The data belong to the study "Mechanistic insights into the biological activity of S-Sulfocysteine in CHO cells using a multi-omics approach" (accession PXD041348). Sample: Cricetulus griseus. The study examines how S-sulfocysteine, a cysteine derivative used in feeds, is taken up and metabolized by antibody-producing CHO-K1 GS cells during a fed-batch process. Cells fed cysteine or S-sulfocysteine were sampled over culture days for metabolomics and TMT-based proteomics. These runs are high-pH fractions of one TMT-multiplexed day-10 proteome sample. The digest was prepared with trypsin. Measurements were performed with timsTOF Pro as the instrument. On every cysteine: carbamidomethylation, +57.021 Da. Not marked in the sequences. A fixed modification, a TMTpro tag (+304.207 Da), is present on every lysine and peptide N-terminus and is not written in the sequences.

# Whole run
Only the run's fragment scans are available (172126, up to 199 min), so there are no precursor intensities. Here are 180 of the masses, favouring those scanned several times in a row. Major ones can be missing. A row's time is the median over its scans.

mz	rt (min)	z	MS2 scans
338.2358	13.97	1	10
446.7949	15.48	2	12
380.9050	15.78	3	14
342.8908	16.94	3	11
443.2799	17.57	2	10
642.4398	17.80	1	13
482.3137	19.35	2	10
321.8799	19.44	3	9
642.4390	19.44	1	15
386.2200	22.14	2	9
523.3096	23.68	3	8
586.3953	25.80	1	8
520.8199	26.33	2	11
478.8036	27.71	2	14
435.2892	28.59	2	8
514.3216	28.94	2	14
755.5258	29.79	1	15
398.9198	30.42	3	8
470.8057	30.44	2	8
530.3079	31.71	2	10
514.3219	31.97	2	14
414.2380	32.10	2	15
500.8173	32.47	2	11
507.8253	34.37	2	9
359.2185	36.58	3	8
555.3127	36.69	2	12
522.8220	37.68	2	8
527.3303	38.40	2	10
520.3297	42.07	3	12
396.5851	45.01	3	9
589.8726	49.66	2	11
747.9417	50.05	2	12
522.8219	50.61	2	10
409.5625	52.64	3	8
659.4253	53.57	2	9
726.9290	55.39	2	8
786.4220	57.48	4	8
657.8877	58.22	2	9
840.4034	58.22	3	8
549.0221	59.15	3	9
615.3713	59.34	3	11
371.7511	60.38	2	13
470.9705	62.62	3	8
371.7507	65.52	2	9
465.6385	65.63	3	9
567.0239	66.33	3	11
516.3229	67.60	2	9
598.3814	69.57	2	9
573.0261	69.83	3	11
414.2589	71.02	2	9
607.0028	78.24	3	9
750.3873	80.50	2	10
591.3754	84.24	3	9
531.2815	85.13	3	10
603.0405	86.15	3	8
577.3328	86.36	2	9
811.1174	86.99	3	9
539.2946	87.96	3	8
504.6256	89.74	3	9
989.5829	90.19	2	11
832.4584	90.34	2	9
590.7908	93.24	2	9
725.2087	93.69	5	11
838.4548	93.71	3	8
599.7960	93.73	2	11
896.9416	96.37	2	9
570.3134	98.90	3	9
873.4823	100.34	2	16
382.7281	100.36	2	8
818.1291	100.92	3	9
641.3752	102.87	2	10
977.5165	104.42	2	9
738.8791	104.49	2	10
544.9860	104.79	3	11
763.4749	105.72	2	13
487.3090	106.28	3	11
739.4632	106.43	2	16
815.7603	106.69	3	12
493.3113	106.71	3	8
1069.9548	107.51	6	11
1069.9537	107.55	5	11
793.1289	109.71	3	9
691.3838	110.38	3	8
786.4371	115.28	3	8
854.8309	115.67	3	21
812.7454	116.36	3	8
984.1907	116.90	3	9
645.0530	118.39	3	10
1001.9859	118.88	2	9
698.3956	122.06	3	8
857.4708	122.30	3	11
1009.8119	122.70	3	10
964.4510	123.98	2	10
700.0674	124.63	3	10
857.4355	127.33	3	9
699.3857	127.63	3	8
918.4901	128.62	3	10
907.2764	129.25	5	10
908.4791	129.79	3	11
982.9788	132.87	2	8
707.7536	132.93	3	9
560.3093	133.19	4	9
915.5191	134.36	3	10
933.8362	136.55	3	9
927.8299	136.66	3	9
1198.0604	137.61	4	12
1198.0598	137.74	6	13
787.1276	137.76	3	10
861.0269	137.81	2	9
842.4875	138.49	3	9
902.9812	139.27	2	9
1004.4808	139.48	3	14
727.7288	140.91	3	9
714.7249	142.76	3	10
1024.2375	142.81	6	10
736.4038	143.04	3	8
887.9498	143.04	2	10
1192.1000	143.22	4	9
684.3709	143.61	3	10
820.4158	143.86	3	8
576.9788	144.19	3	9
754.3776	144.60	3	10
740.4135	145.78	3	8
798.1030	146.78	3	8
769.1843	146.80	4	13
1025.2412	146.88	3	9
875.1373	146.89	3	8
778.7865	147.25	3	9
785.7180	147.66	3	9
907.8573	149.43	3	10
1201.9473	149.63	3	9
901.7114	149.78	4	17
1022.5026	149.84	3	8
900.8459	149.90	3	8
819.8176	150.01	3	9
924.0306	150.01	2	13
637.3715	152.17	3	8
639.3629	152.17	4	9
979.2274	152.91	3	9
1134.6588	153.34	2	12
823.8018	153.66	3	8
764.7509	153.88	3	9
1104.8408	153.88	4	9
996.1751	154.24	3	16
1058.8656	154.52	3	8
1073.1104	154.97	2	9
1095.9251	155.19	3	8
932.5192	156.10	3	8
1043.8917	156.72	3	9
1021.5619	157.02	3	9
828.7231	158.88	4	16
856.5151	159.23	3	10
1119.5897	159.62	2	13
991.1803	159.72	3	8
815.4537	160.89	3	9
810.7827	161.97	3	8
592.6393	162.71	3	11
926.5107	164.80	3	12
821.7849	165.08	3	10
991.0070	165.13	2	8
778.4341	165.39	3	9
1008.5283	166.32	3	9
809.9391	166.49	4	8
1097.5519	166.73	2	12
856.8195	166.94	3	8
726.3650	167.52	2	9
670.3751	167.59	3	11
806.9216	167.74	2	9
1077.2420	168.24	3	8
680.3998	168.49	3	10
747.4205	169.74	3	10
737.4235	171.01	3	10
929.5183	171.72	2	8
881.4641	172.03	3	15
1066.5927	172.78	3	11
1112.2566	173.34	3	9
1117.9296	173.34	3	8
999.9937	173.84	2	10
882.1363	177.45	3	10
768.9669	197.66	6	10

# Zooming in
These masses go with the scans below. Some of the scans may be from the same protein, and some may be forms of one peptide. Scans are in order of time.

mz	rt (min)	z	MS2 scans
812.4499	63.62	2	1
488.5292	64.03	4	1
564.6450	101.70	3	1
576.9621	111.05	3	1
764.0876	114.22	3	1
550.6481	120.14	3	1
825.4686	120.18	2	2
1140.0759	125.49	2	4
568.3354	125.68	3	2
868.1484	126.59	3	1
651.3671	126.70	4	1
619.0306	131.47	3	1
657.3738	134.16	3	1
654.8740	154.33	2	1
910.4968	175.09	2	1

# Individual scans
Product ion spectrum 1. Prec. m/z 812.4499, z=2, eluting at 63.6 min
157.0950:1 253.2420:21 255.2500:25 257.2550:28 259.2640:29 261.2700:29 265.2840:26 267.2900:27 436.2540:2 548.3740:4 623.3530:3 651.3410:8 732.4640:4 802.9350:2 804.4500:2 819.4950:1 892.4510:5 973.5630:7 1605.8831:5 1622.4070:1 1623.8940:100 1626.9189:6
Sequence: MSQPGSPSPK
Confidence in the match: 0.90
Protein: Chromodomain-helicase-DNA-binding protein 4 (Chd4, A0A9J7GE95)
Peak assignments:
- 548.3740: y2
- 732.4640: y4
- 819.4950: y5
- 973.5630: y7
- 436.2540: b1
- 651.3410: b3
- 892.4510: b6
- 623.3530: a3
- 1623.8940: parent

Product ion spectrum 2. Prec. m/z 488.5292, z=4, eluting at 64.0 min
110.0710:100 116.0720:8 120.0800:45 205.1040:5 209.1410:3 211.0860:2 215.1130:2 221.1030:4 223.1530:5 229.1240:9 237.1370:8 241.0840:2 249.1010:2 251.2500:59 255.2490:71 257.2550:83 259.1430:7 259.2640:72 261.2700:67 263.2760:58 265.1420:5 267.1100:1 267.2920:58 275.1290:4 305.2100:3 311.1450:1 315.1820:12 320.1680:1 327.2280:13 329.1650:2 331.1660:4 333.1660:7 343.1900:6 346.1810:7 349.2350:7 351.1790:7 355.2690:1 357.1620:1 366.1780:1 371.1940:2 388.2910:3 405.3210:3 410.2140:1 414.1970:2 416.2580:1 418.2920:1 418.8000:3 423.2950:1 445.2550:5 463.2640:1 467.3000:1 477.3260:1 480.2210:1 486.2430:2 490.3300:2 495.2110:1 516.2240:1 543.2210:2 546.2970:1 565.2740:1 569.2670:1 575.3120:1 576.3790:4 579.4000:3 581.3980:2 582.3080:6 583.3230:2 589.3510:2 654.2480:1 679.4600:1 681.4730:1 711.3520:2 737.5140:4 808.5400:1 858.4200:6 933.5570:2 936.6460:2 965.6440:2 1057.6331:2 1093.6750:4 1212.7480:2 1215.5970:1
Sequence: KVQEFEHVNGR
Confidence in the match: 0.99
Protein: Chromodomain-helicase-DNA-binding protein 4 (Chd4, A0A9J7GE95)
Peak assignments:
- 346.1810: y3
- 445.2550: y4
- 582.3080: y5
- 711.3520: y6
- 858.4200: y7
- 737.5140: b1
- 418.8000: b2++
- 1093.6750: b4
- 215.1130: y2-NH3
- 565.2740: y5-NH3
- 936.6460: a3
- 351.1790: internal HVN
- 366.1780: internal EHV
- 480.2210: internal EHVN
- 543.2210: internal EFEH
- 110.0710: Imm-H
- 120.0800: Imm-F

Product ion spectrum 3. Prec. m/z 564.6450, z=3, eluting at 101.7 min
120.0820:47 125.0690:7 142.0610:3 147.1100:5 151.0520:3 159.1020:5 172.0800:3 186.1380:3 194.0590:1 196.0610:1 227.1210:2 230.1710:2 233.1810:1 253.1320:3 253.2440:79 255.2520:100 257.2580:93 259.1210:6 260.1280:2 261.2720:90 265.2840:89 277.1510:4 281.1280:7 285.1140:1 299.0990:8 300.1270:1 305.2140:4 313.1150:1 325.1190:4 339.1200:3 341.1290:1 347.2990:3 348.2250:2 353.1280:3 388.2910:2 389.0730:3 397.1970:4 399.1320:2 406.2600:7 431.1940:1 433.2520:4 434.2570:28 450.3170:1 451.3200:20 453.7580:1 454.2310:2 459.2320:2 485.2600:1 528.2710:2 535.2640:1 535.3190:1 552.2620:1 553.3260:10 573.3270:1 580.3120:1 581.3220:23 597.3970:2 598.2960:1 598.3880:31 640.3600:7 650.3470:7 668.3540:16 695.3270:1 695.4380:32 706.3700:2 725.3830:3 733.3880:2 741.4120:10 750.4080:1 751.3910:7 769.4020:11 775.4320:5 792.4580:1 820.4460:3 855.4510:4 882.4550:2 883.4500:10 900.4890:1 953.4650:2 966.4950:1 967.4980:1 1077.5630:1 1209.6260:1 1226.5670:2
Sequence: EFSTNNPFK
Confidence in the match: 0.99
Protein: Chromodomain-helicase-DNA-binding protein 4 (Chd4, A0A9J7GE95)
Peak assignments:
- 451.3200: y1
- 598.3880: y2
- 695.4380: y3
- 348.2250: y3++
- 434.2570: b1
- 581.3220: b2
- 668.3540: b3
- 769.4020: b4
- 883.4500: b5
- 792.4580: y4-NH3
- 453.7580: y5-NH3++
- 650.3470: b3-H2O
- 751.3910: b4-H2O
- 406.2600: a1
- 553.3260: a2
- 640.3600: a3
- 741.4120: a4
- 855.4510: a5
- 120.0820: Imm-F
- 305.2140: cleaved tag

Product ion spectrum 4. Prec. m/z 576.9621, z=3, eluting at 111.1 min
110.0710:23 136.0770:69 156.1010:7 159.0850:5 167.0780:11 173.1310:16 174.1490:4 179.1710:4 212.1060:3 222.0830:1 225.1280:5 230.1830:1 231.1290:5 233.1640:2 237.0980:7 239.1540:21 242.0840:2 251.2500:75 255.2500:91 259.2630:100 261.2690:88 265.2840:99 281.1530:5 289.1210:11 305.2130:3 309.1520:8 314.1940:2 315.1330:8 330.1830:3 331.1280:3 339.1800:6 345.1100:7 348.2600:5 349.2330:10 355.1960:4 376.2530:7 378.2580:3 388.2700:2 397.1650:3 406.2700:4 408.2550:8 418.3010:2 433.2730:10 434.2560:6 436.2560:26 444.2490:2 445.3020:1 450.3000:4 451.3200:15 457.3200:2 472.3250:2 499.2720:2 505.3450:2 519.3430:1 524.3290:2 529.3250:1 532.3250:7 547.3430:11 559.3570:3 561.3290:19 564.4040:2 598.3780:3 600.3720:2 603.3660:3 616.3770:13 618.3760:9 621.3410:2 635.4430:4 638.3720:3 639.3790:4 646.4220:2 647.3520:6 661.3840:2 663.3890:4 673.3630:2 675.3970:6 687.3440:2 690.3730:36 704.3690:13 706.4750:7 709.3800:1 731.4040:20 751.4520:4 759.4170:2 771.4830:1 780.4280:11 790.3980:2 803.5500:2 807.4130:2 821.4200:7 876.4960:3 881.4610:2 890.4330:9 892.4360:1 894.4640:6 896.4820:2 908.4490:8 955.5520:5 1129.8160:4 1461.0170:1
Sequence: MPNGMYDGSALIR
Confidence in the match: 0.99
Protein: Chromodomain-helicase-DNA-binding protein 4 (Chd4, A0A9J7GE95)
Peak assignments:
- 472.3250: y4
- 559.3570: y5
- 616.3770: y6
- 731.4040: y7
- 894.4640: y8
- 436.2560: b1
- 647.3520: b3
- 704.3690: b4
- 687.3440: b4-NH3
- 408.2550: a1
- 136.0770: Imm-Y
- 305.2130: cleaved tag
Looks chimeric with: AGQEMSLAALK, charge 3, m/z 576.33; its peaks: b2 433.2730, y1 451.3200, b3 561.3290, y2 564.4040, y3 635.4430, b4 690.3730, y4 706.4750, b5 821.4200, b6 908.4490

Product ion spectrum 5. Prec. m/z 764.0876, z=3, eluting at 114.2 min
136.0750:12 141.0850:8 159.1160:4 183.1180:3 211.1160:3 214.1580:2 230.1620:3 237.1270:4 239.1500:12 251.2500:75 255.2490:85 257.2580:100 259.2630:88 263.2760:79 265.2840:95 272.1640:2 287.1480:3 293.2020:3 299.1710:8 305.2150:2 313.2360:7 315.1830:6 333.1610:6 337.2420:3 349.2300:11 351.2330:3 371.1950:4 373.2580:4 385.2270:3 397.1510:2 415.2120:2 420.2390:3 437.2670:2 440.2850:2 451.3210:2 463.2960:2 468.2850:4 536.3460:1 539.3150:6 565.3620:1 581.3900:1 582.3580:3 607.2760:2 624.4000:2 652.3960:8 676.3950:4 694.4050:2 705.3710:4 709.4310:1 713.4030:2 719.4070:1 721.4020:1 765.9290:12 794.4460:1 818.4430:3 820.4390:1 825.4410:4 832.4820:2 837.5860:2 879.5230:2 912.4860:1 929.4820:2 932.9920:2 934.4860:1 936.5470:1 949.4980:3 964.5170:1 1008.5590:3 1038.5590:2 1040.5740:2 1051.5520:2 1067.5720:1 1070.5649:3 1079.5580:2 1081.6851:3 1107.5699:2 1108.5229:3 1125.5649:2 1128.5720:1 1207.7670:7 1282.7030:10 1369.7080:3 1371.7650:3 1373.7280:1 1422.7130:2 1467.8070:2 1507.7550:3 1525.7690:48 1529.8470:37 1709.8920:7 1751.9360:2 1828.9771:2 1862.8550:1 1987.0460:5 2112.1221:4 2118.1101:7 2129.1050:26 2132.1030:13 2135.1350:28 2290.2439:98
Sequence: YAILNEPFKGEMNR
Confidence in the match: 0.90
Protein: Chromodomain-helicase-DNA-binding protein 4 (Chd4, A0A9J7GE95)
Peak assignments:
- 1038.5590: y6
- 1282.7030: y8
- 1525.7690: y10
- 1751.9360: y12
- 468.2850: b1
- 539.3150: b2
- 652.3960: b3
- 879.5230: b5
- 1008.5590: b6
- 1507.7550: y10-H2O
- 440.2850: a1
- 624.4000: a3
- 2290.2439: parent
- 136.0750: Imm-Y
- 305.2150: cleaved tag

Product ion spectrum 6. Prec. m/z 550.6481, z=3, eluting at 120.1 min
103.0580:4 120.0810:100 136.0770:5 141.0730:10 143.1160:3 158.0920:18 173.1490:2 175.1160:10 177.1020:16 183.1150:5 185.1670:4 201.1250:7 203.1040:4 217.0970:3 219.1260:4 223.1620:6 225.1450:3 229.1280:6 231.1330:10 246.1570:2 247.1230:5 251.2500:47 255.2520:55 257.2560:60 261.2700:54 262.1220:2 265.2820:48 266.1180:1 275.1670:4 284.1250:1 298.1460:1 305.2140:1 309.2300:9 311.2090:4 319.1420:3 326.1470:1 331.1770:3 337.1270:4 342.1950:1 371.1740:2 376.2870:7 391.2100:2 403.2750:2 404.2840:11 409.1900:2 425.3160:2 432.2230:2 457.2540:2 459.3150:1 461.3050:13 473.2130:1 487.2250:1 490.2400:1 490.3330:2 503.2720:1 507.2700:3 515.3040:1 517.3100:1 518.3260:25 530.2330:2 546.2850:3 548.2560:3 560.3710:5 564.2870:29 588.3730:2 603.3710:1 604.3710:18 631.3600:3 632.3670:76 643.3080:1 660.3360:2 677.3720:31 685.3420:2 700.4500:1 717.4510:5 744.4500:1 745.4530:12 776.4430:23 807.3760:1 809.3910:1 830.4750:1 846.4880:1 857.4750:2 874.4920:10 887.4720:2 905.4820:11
Sequence: VGGNIEVLGFNAR
Confidence in the match: 0.99
Protein: Chromodomain-helicase-DNA-binding protein 4 (Chd4, A0A9J7GE95)
Peak assignments:
- 175.1160: y1
- 246.1570: y2
- 507.2700: y4
- 564.2870: y5
- 677.3720: y6
- 776.4430: y7
- 905.4820: y8
- 404.2840: b1
- 461.3050: b2
- 518.3260: b3
- 632.3670: b4
- 745.4530: b5
- 874.4920: b6
- 158.0920: y1-NH3
- 229.1280: y2-NH3
- 490.2400: y4-NH3
- 660.3360: y6-NH3
- 887.4720: y8-H2O
- 857.4750: b6-NH3
- 376.2870: a1
- 490.3330: a3
- 604.3710: a4
- 319.1420: internal GFN
- 432.2230: internal LGFN
- 120.0810: Imm-F
- 305.2140: cleaved tag

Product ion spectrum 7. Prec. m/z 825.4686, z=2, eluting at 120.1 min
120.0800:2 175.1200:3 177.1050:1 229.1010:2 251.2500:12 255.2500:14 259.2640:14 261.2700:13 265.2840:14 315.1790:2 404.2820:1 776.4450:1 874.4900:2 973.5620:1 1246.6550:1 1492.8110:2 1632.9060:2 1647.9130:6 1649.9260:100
Same neutral mass as scan 6, at another charge and at about the same time. Recurring here: scan 6's b1, b6, y1 and y7.
Sequence: VGGNIEVLGFNAR
Confidence in the match: 0.90
Protein: Chromodomain-helicase-DNA-binding protein 4 (Chd4, A0A9J7GE95)
Peak assignments:
- 175.1200: y1
- 776.4450: y7
- 1246.6550: y12
- 404.2820: b1
- 874.4900: b6
- 973.5620: b7
- 1649.9260: parent
- 120.0800: Imm-F

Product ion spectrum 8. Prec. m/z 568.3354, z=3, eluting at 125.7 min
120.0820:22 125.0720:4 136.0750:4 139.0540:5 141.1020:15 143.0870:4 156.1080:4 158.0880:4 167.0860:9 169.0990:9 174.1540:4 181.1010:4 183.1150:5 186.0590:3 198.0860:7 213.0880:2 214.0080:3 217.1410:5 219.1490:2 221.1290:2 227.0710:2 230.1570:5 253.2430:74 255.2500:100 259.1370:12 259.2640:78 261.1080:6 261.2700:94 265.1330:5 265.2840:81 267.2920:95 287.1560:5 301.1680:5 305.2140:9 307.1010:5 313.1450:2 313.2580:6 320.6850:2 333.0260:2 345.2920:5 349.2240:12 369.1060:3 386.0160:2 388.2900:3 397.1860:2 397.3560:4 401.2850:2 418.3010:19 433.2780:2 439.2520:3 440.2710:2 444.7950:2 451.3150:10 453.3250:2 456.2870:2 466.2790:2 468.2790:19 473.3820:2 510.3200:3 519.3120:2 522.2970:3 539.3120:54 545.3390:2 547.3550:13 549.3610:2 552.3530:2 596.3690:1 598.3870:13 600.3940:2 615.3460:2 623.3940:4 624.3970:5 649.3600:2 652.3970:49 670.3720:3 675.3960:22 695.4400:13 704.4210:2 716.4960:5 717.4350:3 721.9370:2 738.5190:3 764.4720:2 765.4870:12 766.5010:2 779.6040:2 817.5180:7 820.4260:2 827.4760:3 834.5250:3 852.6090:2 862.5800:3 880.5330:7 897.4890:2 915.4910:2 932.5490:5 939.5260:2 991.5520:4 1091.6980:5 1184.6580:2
Relative to scan 5, the neutral mass is about 587.26 Da lighter. Shared peaks include that scan's b1, b2 and b3. Shifted by that mass: scan 5's y8 to 695.4400 (y3 here).
Sequence: YAILNEPFK
Confidence in the match: 0.99
Protein: Chromodomain-helicase-DNA-binding protein 4 (Chd4, A0A9J7GE95)
Peak assignments:
- 451.3150: y1
- 598.3870: y2
- 695.4400: y3
- 468.2790: b1
- 539.3120: b2
- 652.3970: b3
- 765.4870: b4
- 991.5520: b6-NH3
- 624.3970: a3
- 120.0820: Imm-F
- 136.0750: Imm-Y
- 305.2140: cleaved tag

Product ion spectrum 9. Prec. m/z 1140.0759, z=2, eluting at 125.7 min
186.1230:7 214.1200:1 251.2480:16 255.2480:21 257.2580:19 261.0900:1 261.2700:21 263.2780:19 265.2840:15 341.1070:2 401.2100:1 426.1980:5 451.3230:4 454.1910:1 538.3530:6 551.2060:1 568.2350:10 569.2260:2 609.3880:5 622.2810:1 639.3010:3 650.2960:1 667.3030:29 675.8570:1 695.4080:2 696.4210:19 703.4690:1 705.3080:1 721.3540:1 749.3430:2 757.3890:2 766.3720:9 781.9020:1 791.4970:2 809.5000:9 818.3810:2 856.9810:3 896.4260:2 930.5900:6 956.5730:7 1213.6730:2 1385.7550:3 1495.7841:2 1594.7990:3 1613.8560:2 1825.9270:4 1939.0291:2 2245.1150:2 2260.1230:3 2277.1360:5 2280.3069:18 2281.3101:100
Sequence: no reliable match

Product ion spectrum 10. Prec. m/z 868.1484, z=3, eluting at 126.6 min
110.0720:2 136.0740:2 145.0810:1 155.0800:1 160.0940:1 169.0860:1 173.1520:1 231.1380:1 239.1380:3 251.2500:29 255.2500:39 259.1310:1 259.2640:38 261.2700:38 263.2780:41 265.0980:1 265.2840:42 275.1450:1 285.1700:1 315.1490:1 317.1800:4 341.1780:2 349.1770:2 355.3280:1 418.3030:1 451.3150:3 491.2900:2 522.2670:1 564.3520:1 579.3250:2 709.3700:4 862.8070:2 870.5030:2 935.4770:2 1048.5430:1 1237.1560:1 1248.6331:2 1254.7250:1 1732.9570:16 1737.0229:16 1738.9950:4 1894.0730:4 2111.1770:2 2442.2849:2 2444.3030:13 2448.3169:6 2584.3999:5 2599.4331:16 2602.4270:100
Sequence: WSMPELAEVEENKK
Confidence in the match: 0.90
Protein: Chromodomain-helicase-DNA-binding protein 4 (Chd4, A0A9J7GE95)
Peak assignments:
- 451.3150: y1
- 1894.0730: y11
- 491.2900: b1
- 709.3700: b3
- 935.4770: b5
- 1048.5430: b6
- 1248.6331: b8
- 2602.4270: parent

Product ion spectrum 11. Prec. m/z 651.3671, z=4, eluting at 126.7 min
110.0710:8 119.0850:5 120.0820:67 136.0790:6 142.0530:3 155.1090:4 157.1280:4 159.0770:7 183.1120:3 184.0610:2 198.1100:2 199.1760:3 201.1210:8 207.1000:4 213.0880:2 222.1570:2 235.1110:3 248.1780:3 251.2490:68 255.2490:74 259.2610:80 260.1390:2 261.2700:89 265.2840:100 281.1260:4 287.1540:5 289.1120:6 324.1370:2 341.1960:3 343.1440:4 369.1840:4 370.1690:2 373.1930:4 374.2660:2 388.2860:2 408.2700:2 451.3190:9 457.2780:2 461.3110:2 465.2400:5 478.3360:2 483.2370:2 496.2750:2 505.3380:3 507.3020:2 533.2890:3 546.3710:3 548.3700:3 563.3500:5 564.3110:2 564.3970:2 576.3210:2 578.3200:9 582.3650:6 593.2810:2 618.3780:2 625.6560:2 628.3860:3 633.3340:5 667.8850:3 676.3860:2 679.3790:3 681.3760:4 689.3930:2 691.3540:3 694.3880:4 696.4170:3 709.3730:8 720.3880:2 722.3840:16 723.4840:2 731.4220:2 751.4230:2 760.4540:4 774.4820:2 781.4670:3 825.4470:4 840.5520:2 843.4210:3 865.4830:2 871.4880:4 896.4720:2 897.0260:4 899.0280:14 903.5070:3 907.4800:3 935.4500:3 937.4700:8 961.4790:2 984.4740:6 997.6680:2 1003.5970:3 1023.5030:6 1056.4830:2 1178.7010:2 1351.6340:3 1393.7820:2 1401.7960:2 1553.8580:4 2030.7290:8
Sequence: WSMPELAEVEENKK
Confidence in the match: 0.90
Protein: Chromodomain-helicase-DNA-binding protein 4 (Chd4, A0A9J7GE95)
Peak assignments:
- 451.3190: y1
- 997.6680: y3
- 628.3860: y5++
- 899.0280: y10++
- 578.3200: b2
- 709.3730: b3
- 935.4500: b5
- 691.3540: b3-H2O
- 681.3760: a3

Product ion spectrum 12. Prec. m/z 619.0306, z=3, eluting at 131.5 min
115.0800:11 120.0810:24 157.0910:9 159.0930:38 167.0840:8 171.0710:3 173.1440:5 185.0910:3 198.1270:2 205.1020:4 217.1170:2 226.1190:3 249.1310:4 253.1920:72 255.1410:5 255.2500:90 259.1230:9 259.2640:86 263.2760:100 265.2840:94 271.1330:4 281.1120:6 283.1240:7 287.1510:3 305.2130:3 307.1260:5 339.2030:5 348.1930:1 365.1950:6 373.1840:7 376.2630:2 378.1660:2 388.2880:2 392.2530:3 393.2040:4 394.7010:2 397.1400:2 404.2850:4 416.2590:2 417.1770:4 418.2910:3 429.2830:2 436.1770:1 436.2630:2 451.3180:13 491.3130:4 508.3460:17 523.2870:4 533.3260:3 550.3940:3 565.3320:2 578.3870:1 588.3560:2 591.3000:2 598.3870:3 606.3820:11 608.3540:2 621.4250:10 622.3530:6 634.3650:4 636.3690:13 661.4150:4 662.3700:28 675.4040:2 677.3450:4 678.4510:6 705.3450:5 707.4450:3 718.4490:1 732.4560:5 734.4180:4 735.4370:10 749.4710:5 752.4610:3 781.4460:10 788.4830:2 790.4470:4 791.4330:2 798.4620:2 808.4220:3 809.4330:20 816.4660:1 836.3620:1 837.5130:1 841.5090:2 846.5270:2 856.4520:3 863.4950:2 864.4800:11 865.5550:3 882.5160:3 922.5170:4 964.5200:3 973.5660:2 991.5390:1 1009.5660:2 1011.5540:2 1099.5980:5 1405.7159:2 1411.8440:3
Sequence: VEEFLSPQLGK
Confidence in the match: 0.99
Protein: Large ribosomal subunit protein mL49 (Mrpl49, A0A3L7HXL5)
Peak assignments:
- 451.3180: y1
- 508.3460: y2
- 621.4250: y3
- 749.4710: y4
- 846.5270: y5
- 404.2850: b1
- 533.3260: b2
- 662.3700: b3
- 809.4330: b4
- 922.5170: b5
- 1009.5660: b6
- 491.3130: y2-NH3
- 732.4560: y4-NH3
- 588.3560: y8-H2O++
- 791.4330: b4-H2O
- 991.5390: b6-H2O
- 634.3650: a3
- 781.4460: a4
- 120.0810: Imm-F
- 305.2130: cleaved tag

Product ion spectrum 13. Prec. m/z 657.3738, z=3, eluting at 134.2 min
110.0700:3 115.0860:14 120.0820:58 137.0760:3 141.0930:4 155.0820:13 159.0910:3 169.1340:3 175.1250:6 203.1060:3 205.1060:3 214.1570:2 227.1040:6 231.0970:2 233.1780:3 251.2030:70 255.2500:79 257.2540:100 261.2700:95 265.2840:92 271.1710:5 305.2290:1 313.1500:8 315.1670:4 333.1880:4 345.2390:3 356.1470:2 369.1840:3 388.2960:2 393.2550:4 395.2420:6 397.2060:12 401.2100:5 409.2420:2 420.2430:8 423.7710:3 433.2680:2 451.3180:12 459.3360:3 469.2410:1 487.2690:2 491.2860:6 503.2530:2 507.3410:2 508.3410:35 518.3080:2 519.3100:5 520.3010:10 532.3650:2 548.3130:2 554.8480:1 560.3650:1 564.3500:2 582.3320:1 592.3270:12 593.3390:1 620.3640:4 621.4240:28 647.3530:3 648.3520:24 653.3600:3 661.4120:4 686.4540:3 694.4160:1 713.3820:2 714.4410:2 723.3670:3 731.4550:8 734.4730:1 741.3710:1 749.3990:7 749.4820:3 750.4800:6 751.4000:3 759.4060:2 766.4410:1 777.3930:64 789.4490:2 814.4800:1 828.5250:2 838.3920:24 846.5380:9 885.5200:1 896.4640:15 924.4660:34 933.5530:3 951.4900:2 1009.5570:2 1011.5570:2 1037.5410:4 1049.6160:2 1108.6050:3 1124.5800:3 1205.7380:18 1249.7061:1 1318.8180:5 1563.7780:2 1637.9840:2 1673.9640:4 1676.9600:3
Compared with scan 12, this peptide measures about 115.03 Da heavier. The peaks in common include scan 12's y1, y2, y3, y4 and y5. Shifted by that mass: scan 12's b1 to 519.3100 (b2 here), b2 to 648.3520 (b3 here), b3 to 777.3930 (b4 here), b4 to 924.4660 (b5 here), b5 to 1037.5410 (b6 here).
Sequence: DVEEFLSPQLGK
Confidence in the match: 0.99
Protein: Large ribosomal subunit protein mL49 (Mrpl49, A0A3L7HXL5)
Peak assignments:
- 451.3180: y1
- 508.3410: y2
- 621.4240: y3
- 749.4820: y4
- 846.5380: y5
- 423.7710: y5++
- 420.2430: b1
- 519.3100: b2
- 648.3520: b3
- 777.3930: b4
- 924.4660: b5
- 1037.5410: b6
- 1124.5800: b7
- 620.3640: a3
- 749.3990: a4
- 896.4640: a5
- 1009.5570: a6
- 313.1500: internal SPQ
- 120.0820: Imm-F

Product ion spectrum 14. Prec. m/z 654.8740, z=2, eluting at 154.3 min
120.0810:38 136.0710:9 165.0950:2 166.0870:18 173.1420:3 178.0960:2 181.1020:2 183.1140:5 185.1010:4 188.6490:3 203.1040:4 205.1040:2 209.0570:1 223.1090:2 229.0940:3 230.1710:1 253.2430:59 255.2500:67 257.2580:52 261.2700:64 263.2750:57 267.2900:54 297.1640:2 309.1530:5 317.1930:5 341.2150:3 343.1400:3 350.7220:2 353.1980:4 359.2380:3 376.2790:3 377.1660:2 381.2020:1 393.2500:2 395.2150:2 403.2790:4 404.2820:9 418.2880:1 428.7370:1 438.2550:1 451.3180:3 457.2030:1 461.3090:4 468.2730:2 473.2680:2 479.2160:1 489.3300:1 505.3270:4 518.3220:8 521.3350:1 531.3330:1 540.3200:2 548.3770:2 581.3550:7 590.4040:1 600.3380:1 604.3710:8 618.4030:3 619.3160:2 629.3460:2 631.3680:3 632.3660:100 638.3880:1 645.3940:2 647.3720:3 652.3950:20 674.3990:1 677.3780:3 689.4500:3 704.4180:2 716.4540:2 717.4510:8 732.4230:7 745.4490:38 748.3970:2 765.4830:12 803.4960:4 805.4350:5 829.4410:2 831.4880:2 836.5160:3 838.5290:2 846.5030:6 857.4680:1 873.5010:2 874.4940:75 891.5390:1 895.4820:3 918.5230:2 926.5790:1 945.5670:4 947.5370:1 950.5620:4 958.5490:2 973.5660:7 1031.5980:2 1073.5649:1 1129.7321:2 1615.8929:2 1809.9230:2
Against scan 6, the neutral mass is about 341.19 Da lighter. The peaks in common include scan 6's b1, b2, b3, b4, b5 and b6. Shifted by that mass: scan 6's y4 to 166.0870 (y1 here).
Sequence: VGGNIEVLGF
Confidence in the match: 0.99
Protein: Chromodomain-helicase-DNA-binding protein 4 (Chd4, A0A9J7GE95)
Peak assignments:
- 166.0870: y1
- 223.1090: y2
- 677.3780: y6
- 404.2820: b1
- 461.3090: b2
- 518.3220: b3
- 632.3660: b4
- 745.4490: b5
- 874.4940: b6
- 973.5660: b7
- 857.4680: b6-NH3
- 604.3710: a4
- 846.5030: a6
- 945.5670: a7
- 229.0940: internal GGN
- 120.0810: Imm-F

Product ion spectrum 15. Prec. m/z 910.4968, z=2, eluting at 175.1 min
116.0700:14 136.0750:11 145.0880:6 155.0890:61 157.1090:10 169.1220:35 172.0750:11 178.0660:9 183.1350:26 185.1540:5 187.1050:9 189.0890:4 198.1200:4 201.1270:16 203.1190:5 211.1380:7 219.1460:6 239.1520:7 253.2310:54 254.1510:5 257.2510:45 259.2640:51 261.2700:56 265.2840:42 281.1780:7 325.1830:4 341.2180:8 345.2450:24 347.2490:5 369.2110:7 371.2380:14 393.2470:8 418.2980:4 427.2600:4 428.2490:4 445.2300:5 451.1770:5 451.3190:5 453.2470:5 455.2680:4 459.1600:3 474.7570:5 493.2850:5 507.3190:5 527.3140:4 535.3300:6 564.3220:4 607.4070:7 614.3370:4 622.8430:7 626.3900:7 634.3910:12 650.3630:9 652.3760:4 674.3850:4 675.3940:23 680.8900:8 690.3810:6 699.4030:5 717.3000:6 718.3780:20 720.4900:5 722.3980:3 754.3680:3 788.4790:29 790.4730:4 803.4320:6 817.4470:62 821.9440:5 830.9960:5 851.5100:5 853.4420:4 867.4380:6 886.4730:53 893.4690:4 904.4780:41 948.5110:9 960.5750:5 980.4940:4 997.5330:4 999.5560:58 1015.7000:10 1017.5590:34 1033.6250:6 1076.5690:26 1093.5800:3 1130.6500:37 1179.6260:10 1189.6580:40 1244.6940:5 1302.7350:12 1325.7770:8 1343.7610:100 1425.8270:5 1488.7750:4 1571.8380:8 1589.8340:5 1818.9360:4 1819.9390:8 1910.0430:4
Sequence: GGGNQVSLLNVVMDL
Confidence in the match: 0.99
Protein: Chromodomain-helicase-DNA-binding protein 4 (Chd4, A0A9J7GE95)
Peak assignments:
- 803.4320: y7
- 718.3780: b5
- 817.4470: b6
- 904.4780: b7
- 1017.5590: b8
- 1130.6500: b9
- 1244.6940: b10
- 1343.7610: b11
- 886.4730: b7-H2O
- 999.5560: b8-H2O
- 690.3810: a5
- 341.2180: internal LLN
- 428.2490: internal QVSL

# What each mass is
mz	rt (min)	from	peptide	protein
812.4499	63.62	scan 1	MSQPGSPSPK	Chd4
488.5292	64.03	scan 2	KVQEFEHVNGR	Chd4
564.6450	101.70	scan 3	EFSTNNPFK	Chd4
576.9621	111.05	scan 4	MPNGMYDGSALIR	Chd4
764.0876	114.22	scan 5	YAILNEPFKGEMNR	Chd4
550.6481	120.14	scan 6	VGGNIEVLGFNAR	Chd4
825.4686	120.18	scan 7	VGGNIEVLGFNAR	Chd4
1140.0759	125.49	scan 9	not assigned	-
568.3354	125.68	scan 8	YAILNEPFK	Chd4
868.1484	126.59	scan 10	WSMPELAEVEENKK	Chd4
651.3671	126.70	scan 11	WSMPELAEVEENKK	Chd4
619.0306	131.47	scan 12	VEEFLSPQLGK	Mrpl49
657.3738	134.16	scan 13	DVEEFLSPQLGK	Mrpl49
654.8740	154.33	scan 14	VGGNIEVLGF	Chd4
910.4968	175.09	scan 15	GGGNQVSLLNVVMDL	Chd4

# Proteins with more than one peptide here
- Scans 1, 2, 3, 4, 5, 6, 7, 8, 10, 11, 14 and 15: 10 peptides of Chromodomain-helicase-DNA-binding protein 4 (Chd4, A0A9J7GE95). These scans cover residues 211-219, 1001-1015, 1035-1047, 1435-1447, 1533-1567 and 1800-1813 of its 1954 residues.
- Scans 12 and 13: 2 peptides of Large ribosomal subunit protein mL49 (Mrpl49, A0A3L7HXL5). These scans cover residues 123-134 of its 166 residues.